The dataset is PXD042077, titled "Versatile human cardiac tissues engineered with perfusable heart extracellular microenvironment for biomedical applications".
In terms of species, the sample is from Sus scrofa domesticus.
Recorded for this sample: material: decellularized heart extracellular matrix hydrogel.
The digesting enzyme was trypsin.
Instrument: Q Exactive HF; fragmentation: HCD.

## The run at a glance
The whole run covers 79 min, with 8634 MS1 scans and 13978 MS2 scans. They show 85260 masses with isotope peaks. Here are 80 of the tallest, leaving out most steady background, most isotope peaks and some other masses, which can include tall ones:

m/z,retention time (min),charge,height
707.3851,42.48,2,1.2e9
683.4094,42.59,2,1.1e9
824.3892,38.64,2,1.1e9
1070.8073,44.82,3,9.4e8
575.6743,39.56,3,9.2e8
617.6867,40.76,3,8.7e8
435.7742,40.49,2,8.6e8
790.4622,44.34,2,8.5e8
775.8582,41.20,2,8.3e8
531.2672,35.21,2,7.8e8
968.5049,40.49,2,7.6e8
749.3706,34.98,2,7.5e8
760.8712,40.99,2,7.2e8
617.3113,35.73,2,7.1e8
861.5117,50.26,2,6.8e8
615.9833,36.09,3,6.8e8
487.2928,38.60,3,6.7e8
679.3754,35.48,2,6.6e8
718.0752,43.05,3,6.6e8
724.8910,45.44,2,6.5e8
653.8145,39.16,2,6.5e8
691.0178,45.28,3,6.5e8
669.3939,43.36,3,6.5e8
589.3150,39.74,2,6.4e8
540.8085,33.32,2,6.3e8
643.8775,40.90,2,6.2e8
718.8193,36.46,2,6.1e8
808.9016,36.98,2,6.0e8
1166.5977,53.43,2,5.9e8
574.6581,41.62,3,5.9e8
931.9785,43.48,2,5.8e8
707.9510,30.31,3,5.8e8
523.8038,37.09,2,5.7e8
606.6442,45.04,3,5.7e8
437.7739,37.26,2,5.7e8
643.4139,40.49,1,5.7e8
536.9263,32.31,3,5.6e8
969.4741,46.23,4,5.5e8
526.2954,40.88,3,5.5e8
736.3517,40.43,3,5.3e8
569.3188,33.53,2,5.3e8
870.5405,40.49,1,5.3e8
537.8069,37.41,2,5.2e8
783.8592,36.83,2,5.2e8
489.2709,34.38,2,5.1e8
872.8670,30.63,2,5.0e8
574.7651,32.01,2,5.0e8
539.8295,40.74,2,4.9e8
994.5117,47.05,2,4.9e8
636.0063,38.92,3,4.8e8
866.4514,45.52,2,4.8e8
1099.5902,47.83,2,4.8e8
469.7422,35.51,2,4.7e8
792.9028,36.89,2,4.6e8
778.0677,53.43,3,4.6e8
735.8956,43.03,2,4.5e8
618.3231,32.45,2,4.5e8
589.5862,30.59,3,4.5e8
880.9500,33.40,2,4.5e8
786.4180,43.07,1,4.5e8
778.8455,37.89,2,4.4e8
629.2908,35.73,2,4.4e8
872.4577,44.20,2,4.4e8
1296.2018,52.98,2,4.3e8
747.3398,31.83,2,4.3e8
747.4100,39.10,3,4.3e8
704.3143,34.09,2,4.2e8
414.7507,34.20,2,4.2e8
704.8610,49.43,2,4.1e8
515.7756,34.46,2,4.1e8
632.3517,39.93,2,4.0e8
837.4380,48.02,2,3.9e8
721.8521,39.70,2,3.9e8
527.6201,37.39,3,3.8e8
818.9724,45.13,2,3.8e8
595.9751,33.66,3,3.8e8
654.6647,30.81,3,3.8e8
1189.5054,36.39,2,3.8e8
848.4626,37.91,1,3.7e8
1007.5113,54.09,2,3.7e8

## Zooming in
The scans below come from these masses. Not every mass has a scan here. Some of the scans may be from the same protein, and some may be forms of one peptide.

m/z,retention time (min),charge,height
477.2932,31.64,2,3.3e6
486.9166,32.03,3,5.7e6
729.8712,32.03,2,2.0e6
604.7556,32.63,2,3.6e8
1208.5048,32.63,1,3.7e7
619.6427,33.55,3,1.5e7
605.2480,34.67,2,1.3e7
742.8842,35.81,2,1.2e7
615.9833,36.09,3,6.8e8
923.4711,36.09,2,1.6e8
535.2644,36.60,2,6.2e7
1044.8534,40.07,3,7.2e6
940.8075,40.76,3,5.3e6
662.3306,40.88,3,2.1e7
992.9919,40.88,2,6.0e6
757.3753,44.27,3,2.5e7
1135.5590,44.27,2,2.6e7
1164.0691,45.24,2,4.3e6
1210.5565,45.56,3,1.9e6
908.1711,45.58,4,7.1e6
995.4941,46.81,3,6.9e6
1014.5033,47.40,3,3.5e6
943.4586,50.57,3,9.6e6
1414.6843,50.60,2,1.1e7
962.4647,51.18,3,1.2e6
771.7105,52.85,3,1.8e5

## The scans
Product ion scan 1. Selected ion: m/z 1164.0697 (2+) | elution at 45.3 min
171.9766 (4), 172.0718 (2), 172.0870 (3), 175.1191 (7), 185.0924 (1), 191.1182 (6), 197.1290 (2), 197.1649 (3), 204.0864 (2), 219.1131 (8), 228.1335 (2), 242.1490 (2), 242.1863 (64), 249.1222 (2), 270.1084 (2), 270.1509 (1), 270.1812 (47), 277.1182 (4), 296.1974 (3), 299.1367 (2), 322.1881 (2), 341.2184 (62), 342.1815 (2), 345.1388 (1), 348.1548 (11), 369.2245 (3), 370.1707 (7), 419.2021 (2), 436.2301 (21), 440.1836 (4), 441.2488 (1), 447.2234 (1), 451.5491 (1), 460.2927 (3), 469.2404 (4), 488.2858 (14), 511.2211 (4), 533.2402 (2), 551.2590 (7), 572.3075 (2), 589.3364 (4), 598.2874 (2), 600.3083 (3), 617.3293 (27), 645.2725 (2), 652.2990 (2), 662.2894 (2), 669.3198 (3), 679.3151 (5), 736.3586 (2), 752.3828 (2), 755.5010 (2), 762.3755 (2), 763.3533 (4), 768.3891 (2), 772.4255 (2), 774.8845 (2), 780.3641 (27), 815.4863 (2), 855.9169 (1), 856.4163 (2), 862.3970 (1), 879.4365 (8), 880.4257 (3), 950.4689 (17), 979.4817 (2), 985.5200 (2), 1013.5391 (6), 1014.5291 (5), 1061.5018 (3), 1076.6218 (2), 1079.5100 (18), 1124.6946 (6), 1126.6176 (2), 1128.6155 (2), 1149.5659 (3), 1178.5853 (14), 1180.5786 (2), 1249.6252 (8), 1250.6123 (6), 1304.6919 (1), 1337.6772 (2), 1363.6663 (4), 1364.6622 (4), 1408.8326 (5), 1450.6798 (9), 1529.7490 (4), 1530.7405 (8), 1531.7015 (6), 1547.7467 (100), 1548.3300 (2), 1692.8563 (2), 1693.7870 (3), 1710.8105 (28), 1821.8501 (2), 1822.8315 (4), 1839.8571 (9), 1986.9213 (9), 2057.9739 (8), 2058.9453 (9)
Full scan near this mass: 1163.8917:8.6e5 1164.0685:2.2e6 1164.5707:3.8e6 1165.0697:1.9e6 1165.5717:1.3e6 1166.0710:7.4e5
Call: (cam)-LVAFEYPSNAVEAVTQDNFR [70%]
Ions assigned: 242.1863: a2, 341.2184: b3, 270.1812: b2, 1710.8105: y15, 780.3641: y6, 617.3293: b5, 436.2301: y3, 1079.5100: y9, 950.4689: y8, 1178.5853: y10, 488.2858: b4, 348.1548: int(AFE), 1839.8571: y16, 1450.6798: y13, 1986.9213: y17, 2057.9739: y18, 879.4365: y7, 1249.6252: y11, 1530.7405: b14-NH3, 219.1131: int(AF), 370.1707: int(PSNA), 551.2590: y4, 175.1191: y1, 191.1182: int(AF-CO), 679.3151: y5, 440.1836: int(FEY), 1529.7490: b14-H2O, 589.3364: a5, 1822.8315: y16-NH3, 277.1182: int(FE), 1364.6622: y12 isotope, 469.2404: int(PSNAV), 1363.6663: y12, 511.2211: int(AFEY), 1149.5659: b10, 1693.7870: y15-NH3, 460.2927: a4, 1061.5018: b9-NH3, 299.1367: int(PSN), 598.2874: int(PSNAVE), 1821.8501: y16-H2O, 533.2402: y4-H2O, 419.2021: y3-NH3, 856.4163: y15++ isotope, 762.3755: b6-H2O, 662.2894: y5-NH3, 322.1881: y2, 249.1222: int(FE-CO), 185.0924: int(PS), 855.9169: y15++, 345.1388: int(TQD), 447.2234: int(VAFE), 862.3970: y7-NH3

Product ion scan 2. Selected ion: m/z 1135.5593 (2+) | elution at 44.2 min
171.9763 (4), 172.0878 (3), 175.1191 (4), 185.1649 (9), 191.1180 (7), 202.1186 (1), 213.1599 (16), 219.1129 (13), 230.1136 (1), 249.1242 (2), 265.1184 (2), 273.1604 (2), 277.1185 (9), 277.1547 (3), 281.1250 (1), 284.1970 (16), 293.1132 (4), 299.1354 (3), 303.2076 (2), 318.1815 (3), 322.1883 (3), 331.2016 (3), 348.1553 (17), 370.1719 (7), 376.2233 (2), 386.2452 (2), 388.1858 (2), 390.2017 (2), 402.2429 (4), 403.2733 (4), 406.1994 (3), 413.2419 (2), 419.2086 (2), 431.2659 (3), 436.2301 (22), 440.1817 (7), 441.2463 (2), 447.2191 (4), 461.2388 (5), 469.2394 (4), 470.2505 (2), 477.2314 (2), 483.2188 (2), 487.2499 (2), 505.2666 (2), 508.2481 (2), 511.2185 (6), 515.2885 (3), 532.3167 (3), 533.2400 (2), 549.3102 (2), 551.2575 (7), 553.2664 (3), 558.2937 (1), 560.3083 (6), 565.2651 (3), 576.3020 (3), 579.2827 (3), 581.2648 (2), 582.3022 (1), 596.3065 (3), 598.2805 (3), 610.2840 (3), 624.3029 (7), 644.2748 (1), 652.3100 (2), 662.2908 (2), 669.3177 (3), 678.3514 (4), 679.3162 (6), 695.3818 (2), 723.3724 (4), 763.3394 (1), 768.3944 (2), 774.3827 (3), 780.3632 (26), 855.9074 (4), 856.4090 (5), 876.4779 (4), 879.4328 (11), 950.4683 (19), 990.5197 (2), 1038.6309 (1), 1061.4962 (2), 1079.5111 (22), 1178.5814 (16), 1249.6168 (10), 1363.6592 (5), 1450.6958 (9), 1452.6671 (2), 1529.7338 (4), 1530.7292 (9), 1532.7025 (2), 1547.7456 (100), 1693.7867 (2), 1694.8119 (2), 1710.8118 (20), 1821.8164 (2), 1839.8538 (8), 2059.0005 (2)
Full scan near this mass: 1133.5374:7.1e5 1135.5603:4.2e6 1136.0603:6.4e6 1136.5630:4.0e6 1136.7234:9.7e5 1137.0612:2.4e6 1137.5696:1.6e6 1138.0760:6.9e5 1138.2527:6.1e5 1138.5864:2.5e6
Call: LVAFEYPSNAVEAVTQDNFR [99%]
Ions assigned: 1547.7456: y14, 780.3632: y6, 436.2301: y3, 1079.5111: y9, 1710.8118: y15, 950.4683: y8, 348.1553: int(AFE), 1178.5814: y10, 213.1599: b2, 284.1970: b3, 219.1129: int(AF), 879.4328: y7, 1249.6168: y11, 277.1185: int(FE), 1450.6958: y13, 1530.7292: y14-NH3, 185.1649: a2, 1839.8538: y16, 191.1180: int(AF-CO), 370.1719: int(PSNA), 440.1817: int(FEY), 551.2575: y4, 679.3162: y5, 511.2185: int(AFEY), 560.3083: b5, 1363.6592: y12, 856.4090: y15++ isotope, 469.2394: int(PSNAV), 403.2733: a4, 175.1191: y1, 1529.7338: y14-H2O, 855.9074: y15++, 293.1132: int(EY), 723.3724: b6, 774.3827: y14++, 532.3167: a5, 431.2659: b4, 598.2805: int(PSNAVE), 299.1354: int(PSN), 322.1883: y2, 318.1815: int(VAF), 1061.4962: y9-H2O, 1693.7867: y15-NH3, 695.3818: a6, 249.1242: int(FE-CO), 419.2086: y3-NH3, 265.1184: int(EY-CO), 662.2908: y5-NH3, 281.1250: int(PSN-H2O), 202.1186: int(TQ-CO), 763.3394: y6-NH3, 230.1136: int(TQ)

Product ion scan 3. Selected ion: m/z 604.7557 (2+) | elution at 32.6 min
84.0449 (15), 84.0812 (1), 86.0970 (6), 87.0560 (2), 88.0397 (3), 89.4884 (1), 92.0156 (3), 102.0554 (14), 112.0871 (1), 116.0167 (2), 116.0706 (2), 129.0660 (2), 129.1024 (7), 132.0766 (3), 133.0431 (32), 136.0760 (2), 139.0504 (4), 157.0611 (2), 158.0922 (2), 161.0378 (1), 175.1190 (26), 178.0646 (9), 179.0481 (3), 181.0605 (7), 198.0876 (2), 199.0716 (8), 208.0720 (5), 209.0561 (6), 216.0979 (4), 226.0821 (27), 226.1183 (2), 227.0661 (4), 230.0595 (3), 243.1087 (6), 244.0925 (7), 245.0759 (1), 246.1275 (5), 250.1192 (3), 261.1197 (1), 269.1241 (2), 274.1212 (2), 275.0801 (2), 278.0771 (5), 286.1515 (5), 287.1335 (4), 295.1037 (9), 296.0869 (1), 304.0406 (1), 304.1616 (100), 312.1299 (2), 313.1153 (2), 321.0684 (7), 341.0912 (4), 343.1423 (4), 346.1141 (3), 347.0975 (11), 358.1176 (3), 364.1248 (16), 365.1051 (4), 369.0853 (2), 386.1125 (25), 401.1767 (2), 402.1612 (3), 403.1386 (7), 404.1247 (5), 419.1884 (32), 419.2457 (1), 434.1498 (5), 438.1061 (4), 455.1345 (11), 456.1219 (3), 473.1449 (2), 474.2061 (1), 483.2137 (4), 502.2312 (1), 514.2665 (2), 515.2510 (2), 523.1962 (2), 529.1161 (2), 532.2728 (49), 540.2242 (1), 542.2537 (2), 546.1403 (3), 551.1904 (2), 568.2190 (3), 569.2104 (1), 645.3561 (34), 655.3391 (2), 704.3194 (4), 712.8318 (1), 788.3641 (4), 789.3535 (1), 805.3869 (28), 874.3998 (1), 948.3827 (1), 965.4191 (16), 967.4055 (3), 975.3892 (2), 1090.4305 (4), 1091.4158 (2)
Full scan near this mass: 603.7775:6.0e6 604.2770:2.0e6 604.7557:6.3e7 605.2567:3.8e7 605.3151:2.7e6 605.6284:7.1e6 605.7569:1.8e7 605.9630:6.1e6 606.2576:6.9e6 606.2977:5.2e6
Call: ENC(cam)C(cam)ILDER [99%]
Ions assigned: 304.1616: y2, 532.2728: y4, 645.3561: y5, 419.1884: y3, 133.0431: immonium C(cam), 805.3869: y6, 226.0821: b2-H2O, 175.1190: y1, 386.1125: b3-H2O, 965.4191: y7, 84.0449: immonium E-H2O, 102.0554: a1, 244.0925: b2, 321.0684: int(C(cam)C(cam)), 86.0970: immonium L/I, 246.1275: int(C(cam)I-CO), 286.1515: y2-H2O, 404.1247: b3, 434.1498: int(C(cam)C(cam)I), 483.2137: y7++, 788.3641: y6-NH3, 227.0661: b2-NH3, 287.1335: y2-NH3, 216.0979: a2, 546.1403: b4-H2O, 88.0397: immonium D, 402.1612: y3-NH3, 275.0801: int(NC(cam)), 274.1212: int(C(cam)I), 158.0922: y1-NH3, 401.1767: y3-H2O, 515.2510: y4-NH3, 87.0560: immonium N, 514.2665: y4-H2O, 112.0871: immonium R-NH3, 474.2061: y7-H2O++, 245.0759: int(DE), 502.2312: int(C(cam)ILD), 948.3827: y7-NH3

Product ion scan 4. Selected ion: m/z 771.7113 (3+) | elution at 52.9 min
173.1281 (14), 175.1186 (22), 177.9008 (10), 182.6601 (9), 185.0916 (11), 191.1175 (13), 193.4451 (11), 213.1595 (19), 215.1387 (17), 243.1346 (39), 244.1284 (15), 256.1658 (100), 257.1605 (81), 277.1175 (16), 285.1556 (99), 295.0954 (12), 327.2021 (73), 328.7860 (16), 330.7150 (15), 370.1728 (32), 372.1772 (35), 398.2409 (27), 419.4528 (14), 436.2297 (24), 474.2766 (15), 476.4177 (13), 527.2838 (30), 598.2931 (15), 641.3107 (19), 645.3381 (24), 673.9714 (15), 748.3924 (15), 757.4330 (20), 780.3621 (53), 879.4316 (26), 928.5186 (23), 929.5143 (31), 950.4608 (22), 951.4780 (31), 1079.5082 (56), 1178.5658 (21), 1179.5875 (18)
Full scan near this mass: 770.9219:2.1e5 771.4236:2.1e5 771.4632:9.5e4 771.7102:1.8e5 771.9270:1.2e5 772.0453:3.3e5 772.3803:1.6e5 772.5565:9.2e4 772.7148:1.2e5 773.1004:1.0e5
Compared with scan 2, this peptide measures about 43.01 Da heavier. The peaks in common include that scan's y1, y3, y6, y7 and y9. Shifted by that mass: that scan's b2 to 256.1658, b3 to 327.2021.
Call: (carb)-LVAFEYPSNAVEAVTQDNFR [85%]
Ions assigned: 256.1658: b2, 285.1556: int(NAV), 327.2021: b3, 1079.5082: y9, 780.3621: y6, 370.1728: int(PSNA), 879.4316: y7, 436.2297: y3, 950.4608: b8, 175.1186: y1

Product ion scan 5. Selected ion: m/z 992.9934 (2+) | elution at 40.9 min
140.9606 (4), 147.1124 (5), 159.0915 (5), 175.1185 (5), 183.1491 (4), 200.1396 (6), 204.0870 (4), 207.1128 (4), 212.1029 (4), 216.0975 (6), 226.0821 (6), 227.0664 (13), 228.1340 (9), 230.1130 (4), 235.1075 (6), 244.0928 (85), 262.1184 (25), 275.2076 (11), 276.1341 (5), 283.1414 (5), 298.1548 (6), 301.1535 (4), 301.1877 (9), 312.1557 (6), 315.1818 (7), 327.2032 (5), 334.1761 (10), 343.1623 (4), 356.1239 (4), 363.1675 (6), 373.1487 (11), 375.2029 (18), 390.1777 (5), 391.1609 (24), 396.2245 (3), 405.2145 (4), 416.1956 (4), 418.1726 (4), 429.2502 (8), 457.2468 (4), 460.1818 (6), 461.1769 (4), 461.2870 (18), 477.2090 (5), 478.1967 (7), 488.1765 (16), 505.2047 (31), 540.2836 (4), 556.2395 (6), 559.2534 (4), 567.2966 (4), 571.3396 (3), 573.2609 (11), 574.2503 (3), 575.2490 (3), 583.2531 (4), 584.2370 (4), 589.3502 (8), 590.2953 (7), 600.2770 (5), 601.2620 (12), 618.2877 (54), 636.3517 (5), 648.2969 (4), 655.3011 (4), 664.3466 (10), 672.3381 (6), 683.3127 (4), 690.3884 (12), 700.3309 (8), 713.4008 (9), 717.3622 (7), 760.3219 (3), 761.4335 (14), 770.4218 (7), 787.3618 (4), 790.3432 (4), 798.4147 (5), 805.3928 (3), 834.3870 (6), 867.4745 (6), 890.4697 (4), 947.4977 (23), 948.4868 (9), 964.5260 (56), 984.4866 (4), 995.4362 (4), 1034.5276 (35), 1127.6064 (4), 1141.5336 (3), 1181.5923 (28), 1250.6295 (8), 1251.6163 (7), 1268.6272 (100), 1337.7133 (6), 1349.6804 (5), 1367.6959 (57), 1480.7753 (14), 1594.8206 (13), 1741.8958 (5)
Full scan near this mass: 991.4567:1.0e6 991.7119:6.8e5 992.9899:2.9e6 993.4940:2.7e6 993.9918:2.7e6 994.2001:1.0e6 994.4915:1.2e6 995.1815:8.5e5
Call: DQFNLVSFSGEATQWKK [99%]
Ions assigned: 1268.6272: y11, 244.0928: b2, 1367.6959: y12, 618.2877: b5, 1034.5276: y9, 505.2047: b4, 1181.5923: y10, 262.1184: int(FN), 391.1609: b3, 947.4977: y8, 461.2870: y3, 375.2029: int(FNL), 488.1765: b4-NH3, 761.4335: y6, 1480.7753: y13, 227.0664: b2-NH3, 1594.8206: y14, 601.2620: b5-NH3, 690.3884: y5, 373.1487: b3-H2O, 275.2076: y2, 334.1761: int(VSF), 228.1340: int(NL), 589.3502: y4, 700.3309: b6-NH3, 1250.6295: y11-H2O, 590.2953: a5, 315.1818: int(WK), 717.3622: b6, 363.1675: a3, 226.0821: b2-H2O, 216.0975: a2, 200.1396: int(NL-CO), 235.1075: int(SF), 390.1777: int(QFN), 159.0915: immonium W, 477.2090: a4, 600.2770: b5-H2O, 1349.6804: y12-H2O, 147.1124: y1, 327.2032: int(NLV), 1741.8958: y15, 276.1341: int(QF), 416.1956: int(TQW), 212.1029: int(TQ-H2O), 230.1130: int(TQ), 890.4697: y7, 787.3618: b7-NH3, 207.1128: int(SF-CO), 984.4866: parent-NH3++

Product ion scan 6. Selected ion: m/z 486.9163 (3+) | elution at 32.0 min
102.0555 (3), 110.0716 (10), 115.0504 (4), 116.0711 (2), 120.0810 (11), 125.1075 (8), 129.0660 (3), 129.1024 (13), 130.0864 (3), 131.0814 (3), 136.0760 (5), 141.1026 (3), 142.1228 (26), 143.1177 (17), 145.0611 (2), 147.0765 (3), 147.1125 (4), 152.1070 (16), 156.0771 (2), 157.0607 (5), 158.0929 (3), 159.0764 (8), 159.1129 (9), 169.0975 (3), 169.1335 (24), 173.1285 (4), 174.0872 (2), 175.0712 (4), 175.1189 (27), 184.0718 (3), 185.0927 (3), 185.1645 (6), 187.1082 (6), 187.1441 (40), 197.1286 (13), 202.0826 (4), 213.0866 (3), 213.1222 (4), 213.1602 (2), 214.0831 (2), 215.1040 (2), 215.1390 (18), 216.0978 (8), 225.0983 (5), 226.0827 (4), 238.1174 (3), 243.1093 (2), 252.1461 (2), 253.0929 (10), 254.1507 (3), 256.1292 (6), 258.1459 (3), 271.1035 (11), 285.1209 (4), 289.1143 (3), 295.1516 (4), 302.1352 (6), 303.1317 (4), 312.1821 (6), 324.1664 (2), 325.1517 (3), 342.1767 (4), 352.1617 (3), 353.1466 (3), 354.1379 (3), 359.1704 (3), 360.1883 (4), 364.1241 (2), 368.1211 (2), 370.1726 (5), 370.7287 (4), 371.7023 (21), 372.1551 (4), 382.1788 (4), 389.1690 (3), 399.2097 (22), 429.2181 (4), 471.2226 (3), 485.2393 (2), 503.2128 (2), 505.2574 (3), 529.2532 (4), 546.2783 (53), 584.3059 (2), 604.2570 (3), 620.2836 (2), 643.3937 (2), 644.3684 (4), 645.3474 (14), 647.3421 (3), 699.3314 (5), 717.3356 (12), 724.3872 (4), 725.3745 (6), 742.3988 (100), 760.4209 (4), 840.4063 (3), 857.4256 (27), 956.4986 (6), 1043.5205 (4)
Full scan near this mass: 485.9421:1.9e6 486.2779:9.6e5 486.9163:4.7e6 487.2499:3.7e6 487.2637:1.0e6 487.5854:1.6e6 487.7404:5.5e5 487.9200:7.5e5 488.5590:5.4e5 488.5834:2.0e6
Call: LTGGSSVDPVFSHR [99%]
Ions assigned: 742.3988: y6, 546.2783: y4, 187.1441: a2, 857.4256: y7, 175.1189: y1, 399.2097: y3, 371.7023: y6++, 215.1390: b2, 645.3474: y5, 197.1286: b2-H2O, 717.3356: b8, 120.0810: immonium F, 110.0716: immonium H, 159.1129: int(SV-CO), 159.0764: int(TG), 216.0978: int(TGG), 725.3745: y6-NH3, 187.1082: int(SV), 302.1352: int(SVD), 956.4986: y8, 157.0607: int(SS-H2O), 699.3314: b8-H2O, 225.0983: int(SH), 295.1516: y2-NH3, 382.1788: y3-NH3, 529.2532: y4-NH3, 1043.5205: y9, 429.2181: y7++, 202.0826: int(GGS), 724.3872: y6-H2O, 115.0504: int(GG), 175.0712: int(SS), 303.1317: int(TGGS), 289.1143: int(GGSS), 213.0866: int(DP), 158.0929: y1-NH3, 184.0718: int(GGS-H2O), 131.0814: int(TG-CO), 185.0927: int(DP-CO), 169.0975: int(SV-H2O), 840.4063: y7-NH3, 254.1507: b3-H2O, 389.1690: int(SSVD), 147.0765: int(SS-CO), 215.1040: int(VD), 145.0611: int(GS), 485.2393: b6-H2O, 584.3059: b7-H2O

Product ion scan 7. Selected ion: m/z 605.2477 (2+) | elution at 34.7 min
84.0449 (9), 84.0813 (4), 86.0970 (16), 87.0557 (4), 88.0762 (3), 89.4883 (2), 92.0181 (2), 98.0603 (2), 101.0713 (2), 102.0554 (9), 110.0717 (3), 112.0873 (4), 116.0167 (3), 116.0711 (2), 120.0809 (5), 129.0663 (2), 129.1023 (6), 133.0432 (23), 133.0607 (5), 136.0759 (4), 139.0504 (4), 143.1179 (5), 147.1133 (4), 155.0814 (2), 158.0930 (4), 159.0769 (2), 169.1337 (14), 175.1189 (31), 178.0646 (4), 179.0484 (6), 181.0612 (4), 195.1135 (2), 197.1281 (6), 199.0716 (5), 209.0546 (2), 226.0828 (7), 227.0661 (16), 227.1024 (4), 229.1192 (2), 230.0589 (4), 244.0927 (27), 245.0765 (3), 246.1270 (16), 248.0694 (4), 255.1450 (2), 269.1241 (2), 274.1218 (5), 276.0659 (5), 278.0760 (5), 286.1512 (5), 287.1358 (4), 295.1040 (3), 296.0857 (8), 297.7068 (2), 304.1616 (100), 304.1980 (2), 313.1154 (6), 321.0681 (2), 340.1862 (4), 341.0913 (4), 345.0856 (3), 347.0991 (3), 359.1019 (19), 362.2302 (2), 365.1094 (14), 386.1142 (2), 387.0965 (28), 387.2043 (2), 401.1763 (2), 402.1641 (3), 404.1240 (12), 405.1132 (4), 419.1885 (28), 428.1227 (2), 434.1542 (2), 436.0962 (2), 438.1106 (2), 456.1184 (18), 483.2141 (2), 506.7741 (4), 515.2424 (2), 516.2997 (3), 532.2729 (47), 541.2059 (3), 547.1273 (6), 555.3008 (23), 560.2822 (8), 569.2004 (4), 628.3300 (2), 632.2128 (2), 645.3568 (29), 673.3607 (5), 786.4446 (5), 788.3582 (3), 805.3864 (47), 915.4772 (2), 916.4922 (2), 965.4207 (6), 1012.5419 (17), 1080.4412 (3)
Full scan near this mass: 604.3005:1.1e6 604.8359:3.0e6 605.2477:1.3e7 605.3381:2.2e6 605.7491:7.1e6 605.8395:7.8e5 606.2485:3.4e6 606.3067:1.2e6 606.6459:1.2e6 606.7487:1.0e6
Against scan 3, this peptide measures about 0.98 Da heavier. Shared peaks include that scan's y1, y2, y3, y4, y5, y6, y7 and y7++. Shifted by that mass: scan 3's b2 to 245.0765.
Call: EN(deam)C(cam)C(cam)ILDER [98%]
Ions assigned: 304.1616: y2, 532.2729: y4, 805.3864: y6, 175.1189: y1, 645.3568: y5, 387.0965: b3-H2O, 419.1885: y3, 133.0432: immonium C(cam), 227.0661: b2-H2O, 246.1270: int(C(cam)I-CO), 86.0970: immonium L/I, 84.0449: immonium E-H2O, 102.0554: a1, 547.1273: b4-H2O, 965.4207: y7, 276.0659: int(N(deam)C(cam)), 274.1218: int(C(cam)I), 286.1512: y2-H2O, 248.0694: int(N(deam)C(cam)-CO), 158.0930: y1-NH3, 287.1358: y2-NH3, 112.0873: immonium R-NH3, 245.0765: b2, 788.3582: y6-NH3, 402.1641: y3-NH3, 1080.4412: y8, 628.3300: y5-NH3, 436.0962: int(N(deam)C(cam)C(cam)), 387.2043: int(C(cam)IL), 515.2424: y4-NH3, 321.0681: int(C(cam)C(cam)), 434.1542: int(C(cam)C(cam)I), 229.1192: int(LD), 401.1763: y3-H2O, 483.2141: y7++

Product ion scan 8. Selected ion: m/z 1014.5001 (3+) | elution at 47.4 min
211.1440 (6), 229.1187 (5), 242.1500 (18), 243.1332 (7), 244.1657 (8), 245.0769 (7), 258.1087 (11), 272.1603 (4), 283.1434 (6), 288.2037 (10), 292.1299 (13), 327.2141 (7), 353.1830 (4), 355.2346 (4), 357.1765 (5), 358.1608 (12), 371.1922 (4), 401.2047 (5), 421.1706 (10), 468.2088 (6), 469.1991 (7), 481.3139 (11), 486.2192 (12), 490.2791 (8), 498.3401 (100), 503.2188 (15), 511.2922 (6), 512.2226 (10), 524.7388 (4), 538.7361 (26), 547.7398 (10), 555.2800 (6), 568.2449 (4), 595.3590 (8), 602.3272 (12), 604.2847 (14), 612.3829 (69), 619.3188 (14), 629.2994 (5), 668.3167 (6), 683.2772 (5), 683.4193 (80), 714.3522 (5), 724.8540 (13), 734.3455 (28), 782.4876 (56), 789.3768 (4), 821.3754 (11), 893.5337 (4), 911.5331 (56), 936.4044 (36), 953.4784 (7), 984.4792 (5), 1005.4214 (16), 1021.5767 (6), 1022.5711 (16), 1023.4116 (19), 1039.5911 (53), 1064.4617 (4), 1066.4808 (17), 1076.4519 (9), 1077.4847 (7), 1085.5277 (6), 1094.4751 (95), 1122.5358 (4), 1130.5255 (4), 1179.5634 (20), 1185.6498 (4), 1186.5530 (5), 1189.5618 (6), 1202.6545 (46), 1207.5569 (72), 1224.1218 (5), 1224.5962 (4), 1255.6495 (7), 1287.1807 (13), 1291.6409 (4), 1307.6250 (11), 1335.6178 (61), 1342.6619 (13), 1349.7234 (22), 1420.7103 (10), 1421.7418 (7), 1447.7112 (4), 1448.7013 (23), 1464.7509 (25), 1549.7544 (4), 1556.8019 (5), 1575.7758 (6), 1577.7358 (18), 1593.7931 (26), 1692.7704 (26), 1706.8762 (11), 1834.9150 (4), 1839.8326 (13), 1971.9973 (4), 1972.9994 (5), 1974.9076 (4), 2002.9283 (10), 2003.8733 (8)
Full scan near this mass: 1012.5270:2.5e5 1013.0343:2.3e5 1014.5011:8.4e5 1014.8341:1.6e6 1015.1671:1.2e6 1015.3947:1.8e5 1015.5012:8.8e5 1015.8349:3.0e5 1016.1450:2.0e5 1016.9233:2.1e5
Call: (cam)-RIYEDSDSALQLEDFYQEVANPLLR [35%]
Ions assigned: 498.3401: y4, 1094.4751: b9, 683.4193: y6, 1207.5569: b10, 612.3829: y5, 1335.6178: b11, 911.5331: y8, 782.4876: y7, 1039.5911: y9, 1202.6545: y10, 936.4044: b7, 734.3455: b5, 538.7361: b9-H2O++, 1692.7704: b14, 1593.7931: y13, 1464.7509: y12, 1448.7013: b12, 1349.7234: y11, 1179.5634: a10, 242.1500: int(LQ), 1577.7358: b13, 1066.4808: a9, 1005.4214: b8-H2O, 1022.5711: y9-NH3, 503.2188: b8-H2O++, 619.3188: b4, 604.2847: b10++, 1839.8326: b15, 724.8540: b12++, 292.1299: int(YQ), 486.2192: int(QLED), 358.1608: int(LED), 258.1087: int(QE), 1307.6250: a11, 821.3754: b6, 1706.8762: y14, 481.3139: y4-NH3, 512.2226: b8++, 547.7398: b9++, 421.1706: int(YQE), 288.2037: y2, 1420.7103: a12, 490.2791: b3, 595.3590: y5-NH3, 245.0769: int(ED), 243.1332: int(LE), 327.2141: b2, 211.1440: int(PL), 1575.7758: y13-H2O, 668.3167: b11++, 511.2922: y9-H2O++, 1021.5767: y9-H2O, 357.1765: int(QEV), 229.1187: int(EV), 272.1603: int(SAL), 1447.7112: y12-NH3, 371.1922: int(QLE), 1549.7544: a13, 355.2346: int(LQL), 789.3768: b13++, 353.1830: int(QLE-H2O)

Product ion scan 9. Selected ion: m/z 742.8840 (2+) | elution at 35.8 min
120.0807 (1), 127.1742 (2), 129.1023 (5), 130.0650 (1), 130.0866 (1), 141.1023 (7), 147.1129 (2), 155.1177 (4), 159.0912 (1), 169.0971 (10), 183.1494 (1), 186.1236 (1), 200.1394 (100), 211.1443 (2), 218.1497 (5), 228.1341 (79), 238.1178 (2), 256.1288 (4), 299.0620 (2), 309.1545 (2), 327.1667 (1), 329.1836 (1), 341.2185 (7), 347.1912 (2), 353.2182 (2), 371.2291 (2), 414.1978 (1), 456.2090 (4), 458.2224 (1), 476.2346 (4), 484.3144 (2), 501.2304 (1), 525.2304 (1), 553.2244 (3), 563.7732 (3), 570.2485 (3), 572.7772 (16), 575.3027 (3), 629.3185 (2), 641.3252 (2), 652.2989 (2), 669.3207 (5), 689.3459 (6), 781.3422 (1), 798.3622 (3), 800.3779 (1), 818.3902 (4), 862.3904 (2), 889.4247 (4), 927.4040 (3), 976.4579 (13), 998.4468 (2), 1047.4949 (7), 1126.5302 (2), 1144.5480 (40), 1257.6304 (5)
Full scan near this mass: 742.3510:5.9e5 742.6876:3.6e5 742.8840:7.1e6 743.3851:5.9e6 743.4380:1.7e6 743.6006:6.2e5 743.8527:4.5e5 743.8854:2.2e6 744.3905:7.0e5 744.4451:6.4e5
Call: (cam)-GLLPASAENVEEAK [70%]
Ions assigned: 200.1394: a2, 228.1341: b2, 1144.5480: y11, 572.7772: y11++, 976.4579: y9, 169.0971: int(PA), 1047.4949: y10, 141.1023: int(PA-CO), 341.2185: b3, 689.3459: y6, 218.1497: y2, 1257.6304: y12, 129.1023: y1-H2O, 889.4247: y8, 818.3902: y7, 476.2346: y4, 256.1288: int(PAS), 456.2090: int(PASAE), 570.2485: int(PASAEN), 563.7732: y11-H2O++, 575.3027: y5, 347.1912: y3, 147.1129: y1, 1126.5302: y11-H2O, 629.3185: y12++, 238.1178: int(PAS-H2O), 211.1443: int(LP), 130.0866: y1-NH3, 329.1836: y3-H2O, 458.2224: y4-H2O, 327.1667: int(PASA), 414.1978: int(AENV), 183.1494: int(LP-CO), 800.3779: y7-H2O

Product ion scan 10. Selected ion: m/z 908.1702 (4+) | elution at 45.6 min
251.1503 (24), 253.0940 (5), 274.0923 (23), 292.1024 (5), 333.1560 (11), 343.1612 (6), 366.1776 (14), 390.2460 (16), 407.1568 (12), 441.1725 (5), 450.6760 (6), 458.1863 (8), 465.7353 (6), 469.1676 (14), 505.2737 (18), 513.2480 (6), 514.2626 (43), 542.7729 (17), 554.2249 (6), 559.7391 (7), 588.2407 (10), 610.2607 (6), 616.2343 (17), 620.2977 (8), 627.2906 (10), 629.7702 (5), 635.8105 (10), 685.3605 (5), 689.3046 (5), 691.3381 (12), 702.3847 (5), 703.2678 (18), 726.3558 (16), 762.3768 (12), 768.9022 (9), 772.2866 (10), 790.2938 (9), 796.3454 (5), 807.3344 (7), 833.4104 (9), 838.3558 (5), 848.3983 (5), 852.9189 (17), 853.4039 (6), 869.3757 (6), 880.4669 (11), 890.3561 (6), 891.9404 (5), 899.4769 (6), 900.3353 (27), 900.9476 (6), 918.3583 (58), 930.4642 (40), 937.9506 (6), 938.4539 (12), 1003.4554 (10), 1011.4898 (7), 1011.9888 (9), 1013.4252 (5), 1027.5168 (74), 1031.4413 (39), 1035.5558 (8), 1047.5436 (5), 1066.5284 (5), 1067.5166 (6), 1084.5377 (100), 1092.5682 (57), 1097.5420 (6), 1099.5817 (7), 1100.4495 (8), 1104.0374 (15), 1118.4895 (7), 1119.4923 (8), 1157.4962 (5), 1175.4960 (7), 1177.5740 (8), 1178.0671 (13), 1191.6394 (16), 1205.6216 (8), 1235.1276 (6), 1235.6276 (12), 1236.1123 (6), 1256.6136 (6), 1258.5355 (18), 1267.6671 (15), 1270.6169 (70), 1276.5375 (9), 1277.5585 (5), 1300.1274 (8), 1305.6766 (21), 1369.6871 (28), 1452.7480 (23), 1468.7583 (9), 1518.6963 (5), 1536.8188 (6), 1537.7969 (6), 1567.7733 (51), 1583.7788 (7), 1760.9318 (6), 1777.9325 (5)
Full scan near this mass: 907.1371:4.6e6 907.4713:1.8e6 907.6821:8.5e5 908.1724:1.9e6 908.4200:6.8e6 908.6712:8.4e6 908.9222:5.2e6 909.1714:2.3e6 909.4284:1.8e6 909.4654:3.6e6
Call: DTDHFSSQISGTFGQFYQDVVWGPPAAADDSKR [99%]
Ions assigned: 1084.5377: y11, 1027.5168: y10, 1270.6169: y12, 918.3583: b8, 514.2626: y10++, 930.4642: y9, 1031.4413: b9, 1369.6871: y13, 703.2678: b6, 1258.5355: b12-H2O, 505.2737: y4, 616.2343: b5, 542.7729: y11++, 390.2460: y3, 1104.0374: y20++, 469.1676: b4, 1178.0671: y21++ isotope, 407.1568: int(YQD), 938.4539: y17++ isotope, 691.3381: y6, 762.3768: y7, 333.1560: int(FGQ), 588.2407: a5, 772.2866: b7-H2O, 635.8105: y12++, 833.4104: y8, 1276.5375: b12, 1011.9888: y18++ isotope, 1468.7583: y14, 790.2938: b7, 1300.1274: y24++, 620.2977: y5, 1177.5740: y21++, 559.7391: b10++, 1011.4898: y18++, 1583.7788: y15, 1175.4960: b11, 343.1612: int(QDV), 1067.5166: y11-NH3, 869.3757: b16-H2O++, 450.6760: b8-H2O++, 465.7353: y9++, 554.2249: int(FYQD), 937.9506: y17++, 796.3454: b15-NH3++, 253.0940: int(DH), 1013.4252: b9-H2O, 1066.5284: y11-H2O, 1157.4962: b11-H2O, 629.7702: b12-H2O++, 441.1725: a4

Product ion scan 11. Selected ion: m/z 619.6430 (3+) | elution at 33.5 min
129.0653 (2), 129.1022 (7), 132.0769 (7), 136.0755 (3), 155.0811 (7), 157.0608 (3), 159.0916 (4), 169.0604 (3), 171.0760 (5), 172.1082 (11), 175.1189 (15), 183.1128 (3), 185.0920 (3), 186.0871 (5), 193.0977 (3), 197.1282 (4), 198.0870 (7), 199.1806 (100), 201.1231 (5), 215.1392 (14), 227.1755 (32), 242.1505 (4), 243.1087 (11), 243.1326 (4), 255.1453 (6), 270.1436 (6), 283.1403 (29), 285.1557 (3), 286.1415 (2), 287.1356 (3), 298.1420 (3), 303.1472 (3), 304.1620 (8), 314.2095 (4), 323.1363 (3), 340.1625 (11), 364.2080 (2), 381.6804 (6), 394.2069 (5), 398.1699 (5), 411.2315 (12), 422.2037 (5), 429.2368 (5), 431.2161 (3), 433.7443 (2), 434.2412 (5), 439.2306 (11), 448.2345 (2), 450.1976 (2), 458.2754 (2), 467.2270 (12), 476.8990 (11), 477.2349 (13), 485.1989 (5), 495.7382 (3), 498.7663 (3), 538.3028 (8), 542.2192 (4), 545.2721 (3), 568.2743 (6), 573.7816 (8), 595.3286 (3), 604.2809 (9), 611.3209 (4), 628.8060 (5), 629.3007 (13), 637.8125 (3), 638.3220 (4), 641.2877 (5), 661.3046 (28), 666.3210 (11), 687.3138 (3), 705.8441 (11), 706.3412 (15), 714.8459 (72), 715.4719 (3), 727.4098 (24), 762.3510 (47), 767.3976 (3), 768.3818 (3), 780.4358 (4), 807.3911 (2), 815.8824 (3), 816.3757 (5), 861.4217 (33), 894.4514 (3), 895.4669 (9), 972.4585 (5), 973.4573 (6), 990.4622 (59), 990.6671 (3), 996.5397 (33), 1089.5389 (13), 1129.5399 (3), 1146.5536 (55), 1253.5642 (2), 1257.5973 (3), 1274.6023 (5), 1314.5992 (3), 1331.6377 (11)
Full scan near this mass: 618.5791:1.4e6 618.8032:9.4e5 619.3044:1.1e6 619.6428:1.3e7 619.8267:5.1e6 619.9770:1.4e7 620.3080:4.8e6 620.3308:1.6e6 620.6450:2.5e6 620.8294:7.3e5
Call: LLSDPGQGVEVTGHYER [99%]
Ions assigned: 199.1806: a2, 714.8459: y13++, 990.4622: y8, 1146.5536: y10, 762.3510: y6, 861.4217: y7, 227.1755: b2, 283.1403: int(PGQ), 661.3046: y5, 175.1189: y1, 706.3412: y13-NH3++, 629.3007: y11-NH3++, 1089.5389: y9, 411.2315: b4-H2O, 467.2270: y3, 243.1087: int(GQG), 666.3210: y12++, 1331.6377: y12, 439.2306: int(PGQGV), 705.8441: y13-H2O++, 340.1625: int(PGQG), 604.2809: y4, 304.1620: y2, 573.7816: y10++, 155.0811: int(PG), 568.2743: int(PGQGVE), 973.4573: y8-H2O isotope, 381.6804: y6++, 972.4585: y8-H2O, 628.8060: y11-H2O++, 422.2037: y7-H2O++, 1274.6023: y11, 186.0871: int(GQ), 429.2368: b4, 201.1231: int(LS), 398.1699: int(DPGQ), 314.2095: b3, 285.1557: int(QGV), 431.2161: y7++, 495.7382: y8++, 637.8125: y11++, 815.8824: y15++, 768.3818: b8, 183.1128: int(LS-H2O), 287.1356: y2-NH3, 1129.5399: y10-NH3, 1314.5992: y12-NH3, 136.0755: immonium Y, 545.2721: y9++, 1257.5973: y11-NH3, 286.1415: int(GVE), 450.1976: y3-NH3

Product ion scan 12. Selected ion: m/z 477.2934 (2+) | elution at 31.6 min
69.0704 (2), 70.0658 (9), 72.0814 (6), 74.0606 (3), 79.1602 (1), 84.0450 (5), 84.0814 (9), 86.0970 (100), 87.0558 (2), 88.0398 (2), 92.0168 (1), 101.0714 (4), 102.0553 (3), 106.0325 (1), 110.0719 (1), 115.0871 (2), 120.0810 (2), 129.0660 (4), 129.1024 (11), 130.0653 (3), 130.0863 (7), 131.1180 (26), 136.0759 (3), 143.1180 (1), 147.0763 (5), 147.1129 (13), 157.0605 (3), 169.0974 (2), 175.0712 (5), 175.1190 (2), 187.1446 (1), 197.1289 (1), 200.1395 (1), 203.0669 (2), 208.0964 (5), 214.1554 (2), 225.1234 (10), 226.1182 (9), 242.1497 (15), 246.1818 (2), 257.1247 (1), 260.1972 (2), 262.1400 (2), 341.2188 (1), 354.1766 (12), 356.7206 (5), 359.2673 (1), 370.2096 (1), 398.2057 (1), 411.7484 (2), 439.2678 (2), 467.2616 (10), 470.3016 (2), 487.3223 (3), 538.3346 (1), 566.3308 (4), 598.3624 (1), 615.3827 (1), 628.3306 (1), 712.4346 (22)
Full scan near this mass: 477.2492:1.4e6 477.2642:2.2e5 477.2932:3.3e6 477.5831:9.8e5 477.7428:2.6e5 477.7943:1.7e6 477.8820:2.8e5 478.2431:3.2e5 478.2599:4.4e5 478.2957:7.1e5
Call: IQPQQLVK [99%]
Ions assigned: 86.0970: immonium L/I, 712.4346: y6, 242.1497: b2, 147.1129: y1, 354.1766: int(QPQ), 129.1024: y1-H2O, 467.2616: b4, 225.1234: b2-NH3, 226.1182: int(QP), 70.0658: immonium P, 84.0814: immonium K-NH3, 130.0863: y1-NH3, 72.0814: immonium V, 356.7206: y6++, 84.0450: immonium Q-NH3, 566.3308: int(PQQLV), 101.0714: immonium Q, 487.3223: y4, 439.2678: a4, 214.1554: a2, 246.1818: y2, 470.3016: y4-NH3, 598.3624: y5-NH3, 257.1247: int(QQ), 615.3827: y5, 341.2188: int(QLV), 359.2673: y3, 370.2096: int(QQL)

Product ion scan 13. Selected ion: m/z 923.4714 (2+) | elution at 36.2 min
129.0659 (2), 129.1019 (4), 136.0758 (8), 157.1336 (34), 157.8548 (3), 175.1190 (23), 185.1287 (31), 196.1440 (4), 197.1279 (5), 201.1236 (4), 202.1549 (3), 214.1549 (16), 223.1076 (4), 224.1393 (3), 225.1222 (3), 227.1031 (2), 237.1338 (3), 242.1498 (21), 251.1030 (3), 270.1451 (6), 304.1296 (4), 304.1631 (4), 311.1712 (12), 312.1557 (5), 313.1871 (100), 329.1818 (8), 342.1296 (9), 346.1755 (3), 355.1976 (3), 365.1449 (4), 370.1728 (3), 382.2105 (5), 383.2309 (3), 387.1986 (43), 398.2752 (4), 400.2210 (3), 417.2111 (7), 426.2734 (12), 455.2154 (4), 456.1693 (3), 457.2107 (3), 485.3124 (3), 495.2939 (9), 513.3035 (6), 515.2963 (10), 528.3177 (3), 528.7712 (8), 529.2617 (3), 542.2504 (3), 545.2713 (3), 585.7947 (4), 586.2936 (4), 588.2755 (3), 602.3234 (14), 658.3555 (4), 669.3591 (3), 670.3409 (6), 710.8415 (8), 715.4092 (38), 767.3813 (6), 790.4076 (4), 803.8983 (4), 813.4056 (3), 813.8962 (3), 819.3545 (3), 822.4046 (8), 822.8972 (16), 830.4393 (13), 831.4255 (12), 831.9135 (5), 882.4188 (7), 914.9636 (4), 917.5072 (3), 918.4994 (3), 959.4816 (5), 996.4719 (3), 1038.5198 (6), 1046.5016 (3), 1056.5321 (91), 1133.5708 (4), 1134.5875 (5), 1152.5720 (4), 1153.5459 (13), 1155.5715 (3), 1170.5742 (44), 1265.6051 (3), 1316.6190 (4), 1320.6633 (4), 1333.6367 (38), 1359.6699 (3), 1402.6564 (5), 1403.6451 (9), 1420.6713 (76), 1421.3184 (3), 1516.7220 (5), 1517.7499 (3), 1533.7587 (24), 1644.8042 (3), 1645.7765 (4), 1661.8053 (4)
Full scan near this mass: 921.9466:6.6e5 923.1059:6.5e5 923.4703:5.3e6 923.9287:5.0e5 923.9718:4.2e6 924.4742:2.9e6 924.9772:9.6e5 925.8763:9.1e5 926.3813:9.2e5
Call: AIQISYNPEDLSKPDR [99%]
Ions assigned: 313.1871: b3, 1056.5321: y9, 1420.6713: y12, 1170.5742: y10, 387.1986: y3, 1333.6367: y11, 715.4092: y6, 157.1336: a2, 185.1287: b2, 1533.7587: y13, 175.1190: y1, 242.1498: int(IQ), 822.8972: y14-NH3++, 214.1549: int(IQ-CO), 602.3234: y5, 1153.5459: y10-NH3, 830.4393: y7, 426.2734: b4, 311.1712: int(QIS-H2O), 515.2963: y4, 495.2939: b5-H2O, 1403.6451: y12-NH3, 342.1296: int(PED), 329.1818: int(QIS), 136.0758: immonium Y, 822.4046: y14-H2O++, 528.7712: y9++, 710.8415: y12++, 513.3035: b5, 767.3813: y13++, 1038.5198: y9-H2O, 670.3409: int(PEDLSK), 1402.6564: y12-H2O, 959.4816: y8, 1516.7220: y13-NH3, 365.1449: int(SYN), 223.1076: int(SY-CO), 1661.8053: y14, 1152.5720: y10-H2O, 658.3555: b6-H2O, 398.2752: a4, 201.1236: int(IS), 455.2154: int(PEDL), 586.2936: y10++ isotope, 914.9636: parent-NH3++, 790.4076: b7, 1316.6190: y11-NH3, 585.7947: y10++, 1644.8042: y14-NH3, 370.1728: y3-NH3, 485.3124: a5, 251.1030: int(SY), 456.1693: int(NPED), 813.4056: y7-NH3, 227.1031: int(PE)

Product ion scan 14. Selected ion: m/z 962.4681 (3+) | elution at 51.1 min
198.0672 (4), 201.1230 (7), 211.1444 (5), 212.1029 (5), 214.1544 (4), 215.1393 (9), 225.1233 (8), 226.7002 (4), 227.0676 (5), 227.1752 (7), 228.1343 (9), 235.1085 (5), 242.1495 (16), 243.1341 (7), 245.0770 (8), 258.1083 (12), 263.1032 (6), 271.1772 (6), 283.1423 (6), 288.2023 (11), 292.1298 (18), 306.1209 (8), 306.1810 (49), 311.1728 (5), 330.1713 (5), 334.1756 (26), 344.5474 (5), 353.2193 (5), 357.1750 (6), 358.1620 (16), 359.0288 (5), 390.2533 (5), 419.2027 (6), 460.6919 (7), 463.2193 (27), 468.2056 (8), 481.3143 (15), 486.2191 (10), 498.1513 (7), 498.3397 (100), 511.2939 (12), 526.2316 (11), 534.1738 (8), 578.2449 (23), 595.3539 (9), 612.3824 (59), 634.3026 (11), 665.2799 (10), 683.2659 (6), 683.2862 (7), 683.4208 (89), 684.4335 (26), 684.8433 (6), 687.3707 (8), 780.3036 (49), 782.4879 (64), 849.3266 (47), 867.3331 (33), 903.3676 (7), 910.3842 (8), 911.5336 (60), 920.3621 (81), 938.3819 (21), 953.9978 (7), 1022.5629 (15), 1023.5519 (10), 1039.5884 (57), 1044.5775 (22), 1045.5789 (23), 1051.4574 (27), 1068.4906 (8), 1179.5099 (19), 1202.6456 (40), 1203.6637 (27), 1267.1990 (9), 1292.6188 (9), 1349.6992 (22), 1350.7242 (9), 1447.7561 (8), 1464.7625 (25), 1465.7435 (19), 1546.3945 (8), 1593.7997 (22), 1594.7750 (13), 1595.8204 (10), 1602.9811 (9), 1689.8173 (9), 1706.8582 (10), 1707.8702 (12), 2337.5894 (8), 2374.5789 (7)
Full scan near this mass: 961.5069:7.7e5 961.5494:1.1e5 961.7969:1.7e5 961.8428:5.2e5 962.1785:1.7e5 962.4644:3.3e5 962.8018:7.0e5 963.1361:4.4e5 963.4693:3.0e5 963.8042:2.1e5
Call: (cam)-IYEDSDSALQLEDFYQEVANPLLR [70%]
Ions assigned: 498.3397: y4, 683.4208: y6, 920.3621: b8-H2O, 782.4879: y7, 911.5336: y8, 612.3824: y5, 1039.5884: y9, 306.1810: a2, 780.3036: b6, 849.3266: b7-H2O, 1202.6456: y10, 867.3331: b7, 1051.4574: b9, 463.2193: b3, 334.1756: b2, 1464.7625: y12, 578.2449: b4, 1349.6992: y11, 1593.7997: y13, 938.3819: b8, 1179.5099: b10, 292.1298: int(YQ), 358.1620: int(LED), 242.1495: int(LQ), 1022.5629: y9-NH3, 481.3143: y4-NH3, 258.1083: int(QE), 511.2939: y9-H2O++, 1707.8702: y14 isotope, 288.2023: y2, 665.2799: b5, 1706.8582: y14, 486.2191: int(QLED), 595.3539: y5-NH3, 1292.6188: b11, 215.1393: int(LE-CO), 245.0770: int(ED), 910.3842: a8, 225.1233: int(LE-H2O), 243.1341: int(LE), 227.1752: int(LL), 283.1423: int(ANP), 271.1772: y2-NH3, 357.1750: int(QEV), 263.1032: int(DF), 227.0676: int(ED-H2O), 211.1444: int(PL), 212.1029: int(NP), 235.1085: int(DF-CO), 214.1544: int(LQ-CO)

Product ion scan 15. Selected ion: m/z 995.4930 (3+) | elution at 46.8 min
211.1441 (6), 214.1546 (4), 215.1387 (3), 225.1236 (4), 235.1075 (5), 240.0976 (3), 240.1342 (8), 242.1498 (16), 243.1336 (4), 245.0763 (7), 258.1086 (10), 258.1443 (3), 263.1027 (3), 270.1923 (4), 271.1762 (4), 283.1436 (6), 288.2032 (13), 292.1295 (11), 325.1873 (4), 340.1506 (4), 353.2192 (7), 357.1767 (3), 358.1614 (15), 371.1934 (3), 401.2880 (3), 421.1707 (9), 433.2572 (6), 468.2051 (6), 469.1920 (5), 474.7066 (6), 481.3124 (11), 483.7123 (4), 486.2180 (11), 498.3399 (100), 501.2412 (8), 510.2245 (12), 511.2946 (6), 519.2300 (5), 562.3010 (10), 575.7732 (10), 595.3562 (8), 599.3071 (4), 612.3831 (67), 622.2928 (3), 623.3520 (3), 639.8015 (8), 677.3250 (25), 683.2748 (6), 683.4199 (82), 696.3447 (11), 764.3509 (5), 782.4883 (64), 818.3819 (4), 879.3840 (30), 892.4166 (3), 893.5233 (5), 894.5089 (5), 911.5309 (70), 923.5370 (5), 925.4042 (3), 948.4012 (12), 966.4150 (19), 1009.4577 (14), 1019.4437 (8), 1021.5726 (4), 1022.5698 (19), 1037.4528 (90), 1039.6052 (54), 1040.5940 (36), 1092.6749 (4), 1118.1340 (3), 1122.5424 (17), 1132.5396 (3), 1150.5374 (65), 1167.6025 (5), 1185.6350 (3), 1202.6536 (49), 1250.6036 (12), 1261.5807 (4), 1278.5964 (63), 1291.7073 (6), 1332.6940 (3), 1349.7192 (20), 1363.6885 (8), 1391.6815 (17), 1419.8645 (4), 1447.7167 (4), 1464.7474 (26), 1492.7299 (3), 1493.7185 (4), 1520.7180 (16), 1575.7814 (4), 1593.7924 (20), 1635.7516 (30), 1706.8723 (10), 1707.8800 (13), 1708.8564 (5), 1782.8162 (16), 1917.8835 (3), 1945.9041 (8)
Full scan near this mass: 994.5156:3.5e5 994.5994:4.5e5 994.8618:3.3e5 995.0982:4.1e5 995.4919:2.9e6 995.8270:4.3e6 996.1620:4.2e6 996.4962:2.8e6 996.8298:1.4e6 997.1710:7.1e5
Call: RIYEDSDSALQLEDFYQEVANPLLR [99%]
Ions assigned: 498.3399: y4, 1037.4528: b9, 683.4199: y6, 911.5309: y8, 612.3831: y5, 1150.5374: b10, 782.4883: y7, 1278.5964: b11, 1202.6536: y10, 1635.7516: b14, 879.3840: b7, 1464.7474: y12, 677.3250: b5, 1593.7924: y13, 1349.7192: y11, 966.4150: b8, 1022.5698: y9-NH3, 1391.6815: b12, 1122.5424: a10, 242.1498: int(LQ), 1782.8162: b15, 1520.7180: b13, 358.1614: int(LED), 1009.4577: a9, 1707.8800: y14 isotope, 288.2032: y2, 948.4012: b8-H2O, 1250.6036: a11, 510.2245: b9-H2O++, 292.1295: int(YQ), 696.3447: b12++, 481.3124: y4-NH3, 486.2180: int(QLED), 258.1086: int(QE), 575.7732: b10++, 1706.8723: y14, 562.3010: b4, 421.1707: int(YQE), 1019.4437: b9-H2O, 1363.6885: a12, 595.3562: y5-NH3, 639.8015: b11++, 245.0763: int(ED), 433.2572: b3, 211.1441: int(PL), 474.7066: b8-H2O++, 511.2946: y9-H2O++, 893.5233: y8-H2O, 235.1075: int(DF-CO), 519.2300: b9++, 764.3509: b6, 894.5089: y8-NH3, 243.1336: int(LE), 1575.7814: y13-H2O, 1021.5726: y9-H2O, 818.3819: b14++, 271.1762: y2-NH3, 325.1873: int(NPL), 214.1546: int(LQ-CO), 270.1923: b2, 225.1236: int(LE-H2O), 1447.7167: y12-NH3, 1261.5807: b11-NH3, 483.7123: b8++, 340.1506: int(LED-H2O), 357.1767: int(QEV), 263.1027: int(DF), 1492.7299: parent++, 215.1387: int(LE-CO), 371.1934: int(QLE), 240.0976: int(QE-H2O), 1332.6940: y11-NH3, 401.2880: y3, 1185.6350: y10-NH3

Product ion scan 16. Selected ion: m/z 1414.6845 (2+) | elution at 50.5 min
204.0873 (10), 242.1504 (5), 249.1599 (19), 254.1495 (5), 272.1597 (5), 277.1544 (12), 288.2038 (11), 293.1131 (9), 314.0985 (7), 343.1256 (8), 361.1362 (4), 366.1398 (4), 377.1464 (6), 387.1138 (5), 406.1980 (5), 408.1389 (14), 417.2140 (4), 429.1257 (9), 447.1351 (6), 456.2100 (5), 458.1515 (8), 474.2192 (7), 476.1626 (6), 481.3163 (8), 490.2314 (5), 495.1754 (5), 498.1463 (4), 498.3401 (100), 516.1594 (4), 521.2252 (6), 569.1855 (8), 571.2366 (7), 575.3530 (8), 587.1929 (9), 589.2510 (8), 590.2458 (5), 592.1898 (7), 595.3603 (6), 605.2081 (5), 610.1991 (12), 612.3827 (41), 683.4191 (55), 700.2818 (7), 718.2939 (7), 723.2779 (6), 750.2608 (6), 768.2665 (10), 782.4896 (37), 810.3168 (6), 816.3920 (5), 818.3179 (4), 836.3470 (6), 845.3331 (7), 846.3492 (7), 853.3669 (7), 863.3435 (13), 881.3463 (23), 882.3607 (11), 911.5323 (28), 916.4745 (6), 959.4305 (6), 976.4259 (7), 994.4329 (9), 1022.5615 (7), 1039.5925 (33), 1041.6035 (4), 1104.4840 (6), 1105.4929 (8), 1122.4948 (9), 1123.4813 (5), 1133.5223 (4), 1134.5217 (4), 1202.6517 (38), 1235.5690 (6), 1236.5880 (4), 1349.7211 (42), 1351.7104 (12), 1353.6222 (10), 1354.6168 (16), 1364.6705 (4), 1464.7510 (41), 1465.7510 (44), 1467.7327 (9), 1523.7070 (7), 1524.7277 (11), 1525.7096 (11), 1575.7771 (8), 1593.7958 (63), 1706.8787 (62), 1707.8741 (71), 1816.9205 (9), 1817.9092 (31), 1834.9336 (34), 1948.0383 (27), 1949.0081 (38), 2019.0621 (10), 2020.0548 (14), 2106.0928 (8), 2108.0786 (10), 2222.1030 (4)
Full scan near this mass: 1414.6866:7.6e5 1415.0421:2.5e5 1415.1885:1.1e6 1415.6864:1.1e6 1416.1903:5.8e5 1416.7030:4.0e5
Relative to scan 15, the neutral mass is about 156.10 Da lighter. The peaks in common include scan 15's y6, y7, y8, y10, y11, y12, y13 and y14. Moved by the same mass: scan 15's b3 to 277.1544 (b2 here), b4 to 406.1980 (b3 here), b5 to 521.2252 (b4 here), b7 to 723.2779 (b6 here), b8 to 810.3168 (b7 here).
Call: IYEDSDSALQLEDFYQEVANPLLR [99%]
Ions assigned: 498.3401: y4, 1707.8741: y14 isotope, 1593.7958: y13, 1706.8787: y14, 683.4191: y6, 1465.7510: y12 isotope, 1349.7211: y11, 612.3827: y5, 1464.7510: y12, 1202.6517: y10, 782.4896: y7, 1834.9336: y15, 1039.5925: y9, 1817.9092: y15-NH3, 911.5323: y8, 1948.0383: y16, 881.3463: b8, 249.1599: a2, 2020.0548: y17 isotope, 408.1389: int(YED), 863.3435: b8-H2O, 277.1544: b2, 288.2038: y2, 2019.0621: y17, 994.4329: b9, 293.1131: int(YE), 1816.9205: y15-H2O, 1122.4948: b10, 1575.7771: y13-H2O, 2106.0928: y18, 1105.4929: b10-H2O isotope, 481.3163: y4-NH3, 1022.5615: y9-NH3, 976.4259: b9-H2O, 521.2252: b4, 810.3168: b7, 447.1351: int(EDSD), 595.3603: y5-NH3, 1104.4840: b10-H2O, 723.2779: b6, 1235.5690: b11, 590.2458: b5-H2O, 254.1495: int(SAL-H2O), 242.1504: int(LQ), 272.1597: int(SAL), 495.1754: int(YEDS), 406.1980: b3, 361.1362: int(SDSA)

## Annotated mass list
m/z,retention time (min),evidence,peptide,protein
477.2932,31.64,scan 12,IQPQQLVK,Inter-alpha-trypsin inhibitor heavy chain H4 isoform 1 (A0A480IL91)
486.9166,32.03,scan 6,LTGGSSVDPVFSHR,Inter-alpha-trypsin inhibitor heavy chain H4 isoform 1 (A0A480IL91)
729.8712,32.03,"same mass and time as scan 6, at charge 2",LTGGSSVDPVFSHR,Inter-alpha-trypsin inhibitor heavy chain H4 isoform 1 (A0A480IL91)
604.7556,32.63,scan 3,ENC(cam)C(cam)ILDER,FGG
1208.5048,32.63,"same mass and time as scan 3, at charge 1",ENC(cam)C(cam)ILDER,FGG
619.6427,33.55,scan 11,LLSDPGQGVEVTGHYER,Inter-alpha-trypsin inhibitor heavy chain H4 isoform 1 (A0A480IL91)
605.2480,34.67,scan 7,EN(deam)C(cam)C(cam)ILDER,FGG
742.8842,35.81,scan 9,(cam)-GLLPASAENVEEAK (uncertain),"Inter-alpha-trypsin inhibitor heavy chain H4 isoform 1 (A0A480IL91), if the peptide is right"
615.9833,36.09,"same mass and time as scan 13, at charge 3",AIQISYNPEDLSKPDR,FGG
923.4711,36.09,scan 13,AIQISYNPEDLSKPDR,FGG
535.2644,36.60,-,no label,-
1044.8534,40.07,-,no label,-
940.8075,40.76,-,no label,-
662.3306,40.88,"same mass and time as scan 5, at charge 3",DQFNLVSFSGEATQWKK,Inter-alpha-trypsin inhibitor heavy chain H4 isoform 1 (A0A480IL91)
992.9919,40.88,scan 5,DQFNLVSFSGEATQWKK,Inter-alpha-trypsin inhibitor heavy chain H4 isoform 1 (A0A480IL91)
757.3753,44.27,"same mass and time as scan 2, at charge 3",LVAFEYPSNAVEAVTQDNFR,Inter-alpha-trypsin inhibitor heavy chain H4 isoform 1 (A0A480IL91)
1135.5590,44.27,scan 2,LVAFEYPSNAVEAVTQDNFR,Inter-alpha-trypsin inhibitor heavy chain H4 isoform 1 (A0A480IL91)
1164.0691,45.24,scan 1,(cam)-LVAFEYPSNAVEAVTQDNFR (uncertain),"Inter-alpha-trypsin inhibitor heavy chain H4 isoform 1 (A0A480IL91), if the peptide is right"
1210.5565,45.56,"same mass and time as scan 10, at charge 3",DTDHFSSQISGTFGQFYQDVVWGPPAAADDSKR,Inter-alpha-trypsin inhibitor heavy chain H4 isoform 1 (A0A480IL91)
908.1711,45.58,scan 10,DTDHFSSQISGTFGQFYQDVVWGPPAAADDSKR,Inter-alpha-trypsin inhibitor heavy chain H4 isoform 1 (A0A480IL91)
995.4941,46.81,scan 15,RIYEDSDSALQLEDFYQEVANPLLR,Inter-alpha-trypsin inhibitor heavy chain H4 isoform 1 (A0A480IL91)
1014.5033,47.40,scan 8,(cam)-RIYEDSDSALQLEDFYQEVANPLLR (only a guess),"Inter-alpha-trypsin inhibitor heavy chain H4 isoform 1 (A0A480IL91), if the peptide is right"
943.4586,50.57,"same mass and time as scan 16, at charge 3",IYEDSDSALQLEDFYQEVANPLLR,Inter-alpha-trypsin inhibitor heavy chain H4 isoform 1 (A0A480IL91)
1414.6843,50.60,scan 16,IYEDSDSALQLEDFYQEVANPLLR,Inter-alpha-trypsin inhibitor heavy chain H4 isoform 1 (A0A480IL91)
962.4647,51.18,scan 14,(cam)-IYEDSDSALQLEDFYQEVANPLLR (uncertain),"Inter-alpha-trypsin inhibitor heavy chain H4 isoform 1 (A0A480IL91), if the peptide is right"
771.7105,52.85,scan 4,(carb)-LVAFEYPSNAVEAVTQDNFR,Inter-alpha-trypsin inhibitor heavy chain H4 isoform 1 (A0A480IL91)

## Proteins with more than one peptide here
- Scans 2, 4, 5, 6, 10, 11, 12, 15 and 16: 8 peptides of Inter-alpha-trypsin inhibitor heavy chain H4 isoform 1 (A0A480IL91). These scans cover residues 163-170, 308-324, 439-483, 637-650, 754-770 and 858-890 of its 925 residues. Scans 1, 8, 9 and 14 may belong here too.
- Scans 3, 7 and 13: 2 peptides of Fibrinogen gamma chain (FGG, A0A8D1JIK3). These scans cover residues 33-41 and 90-105 of its 454 residues.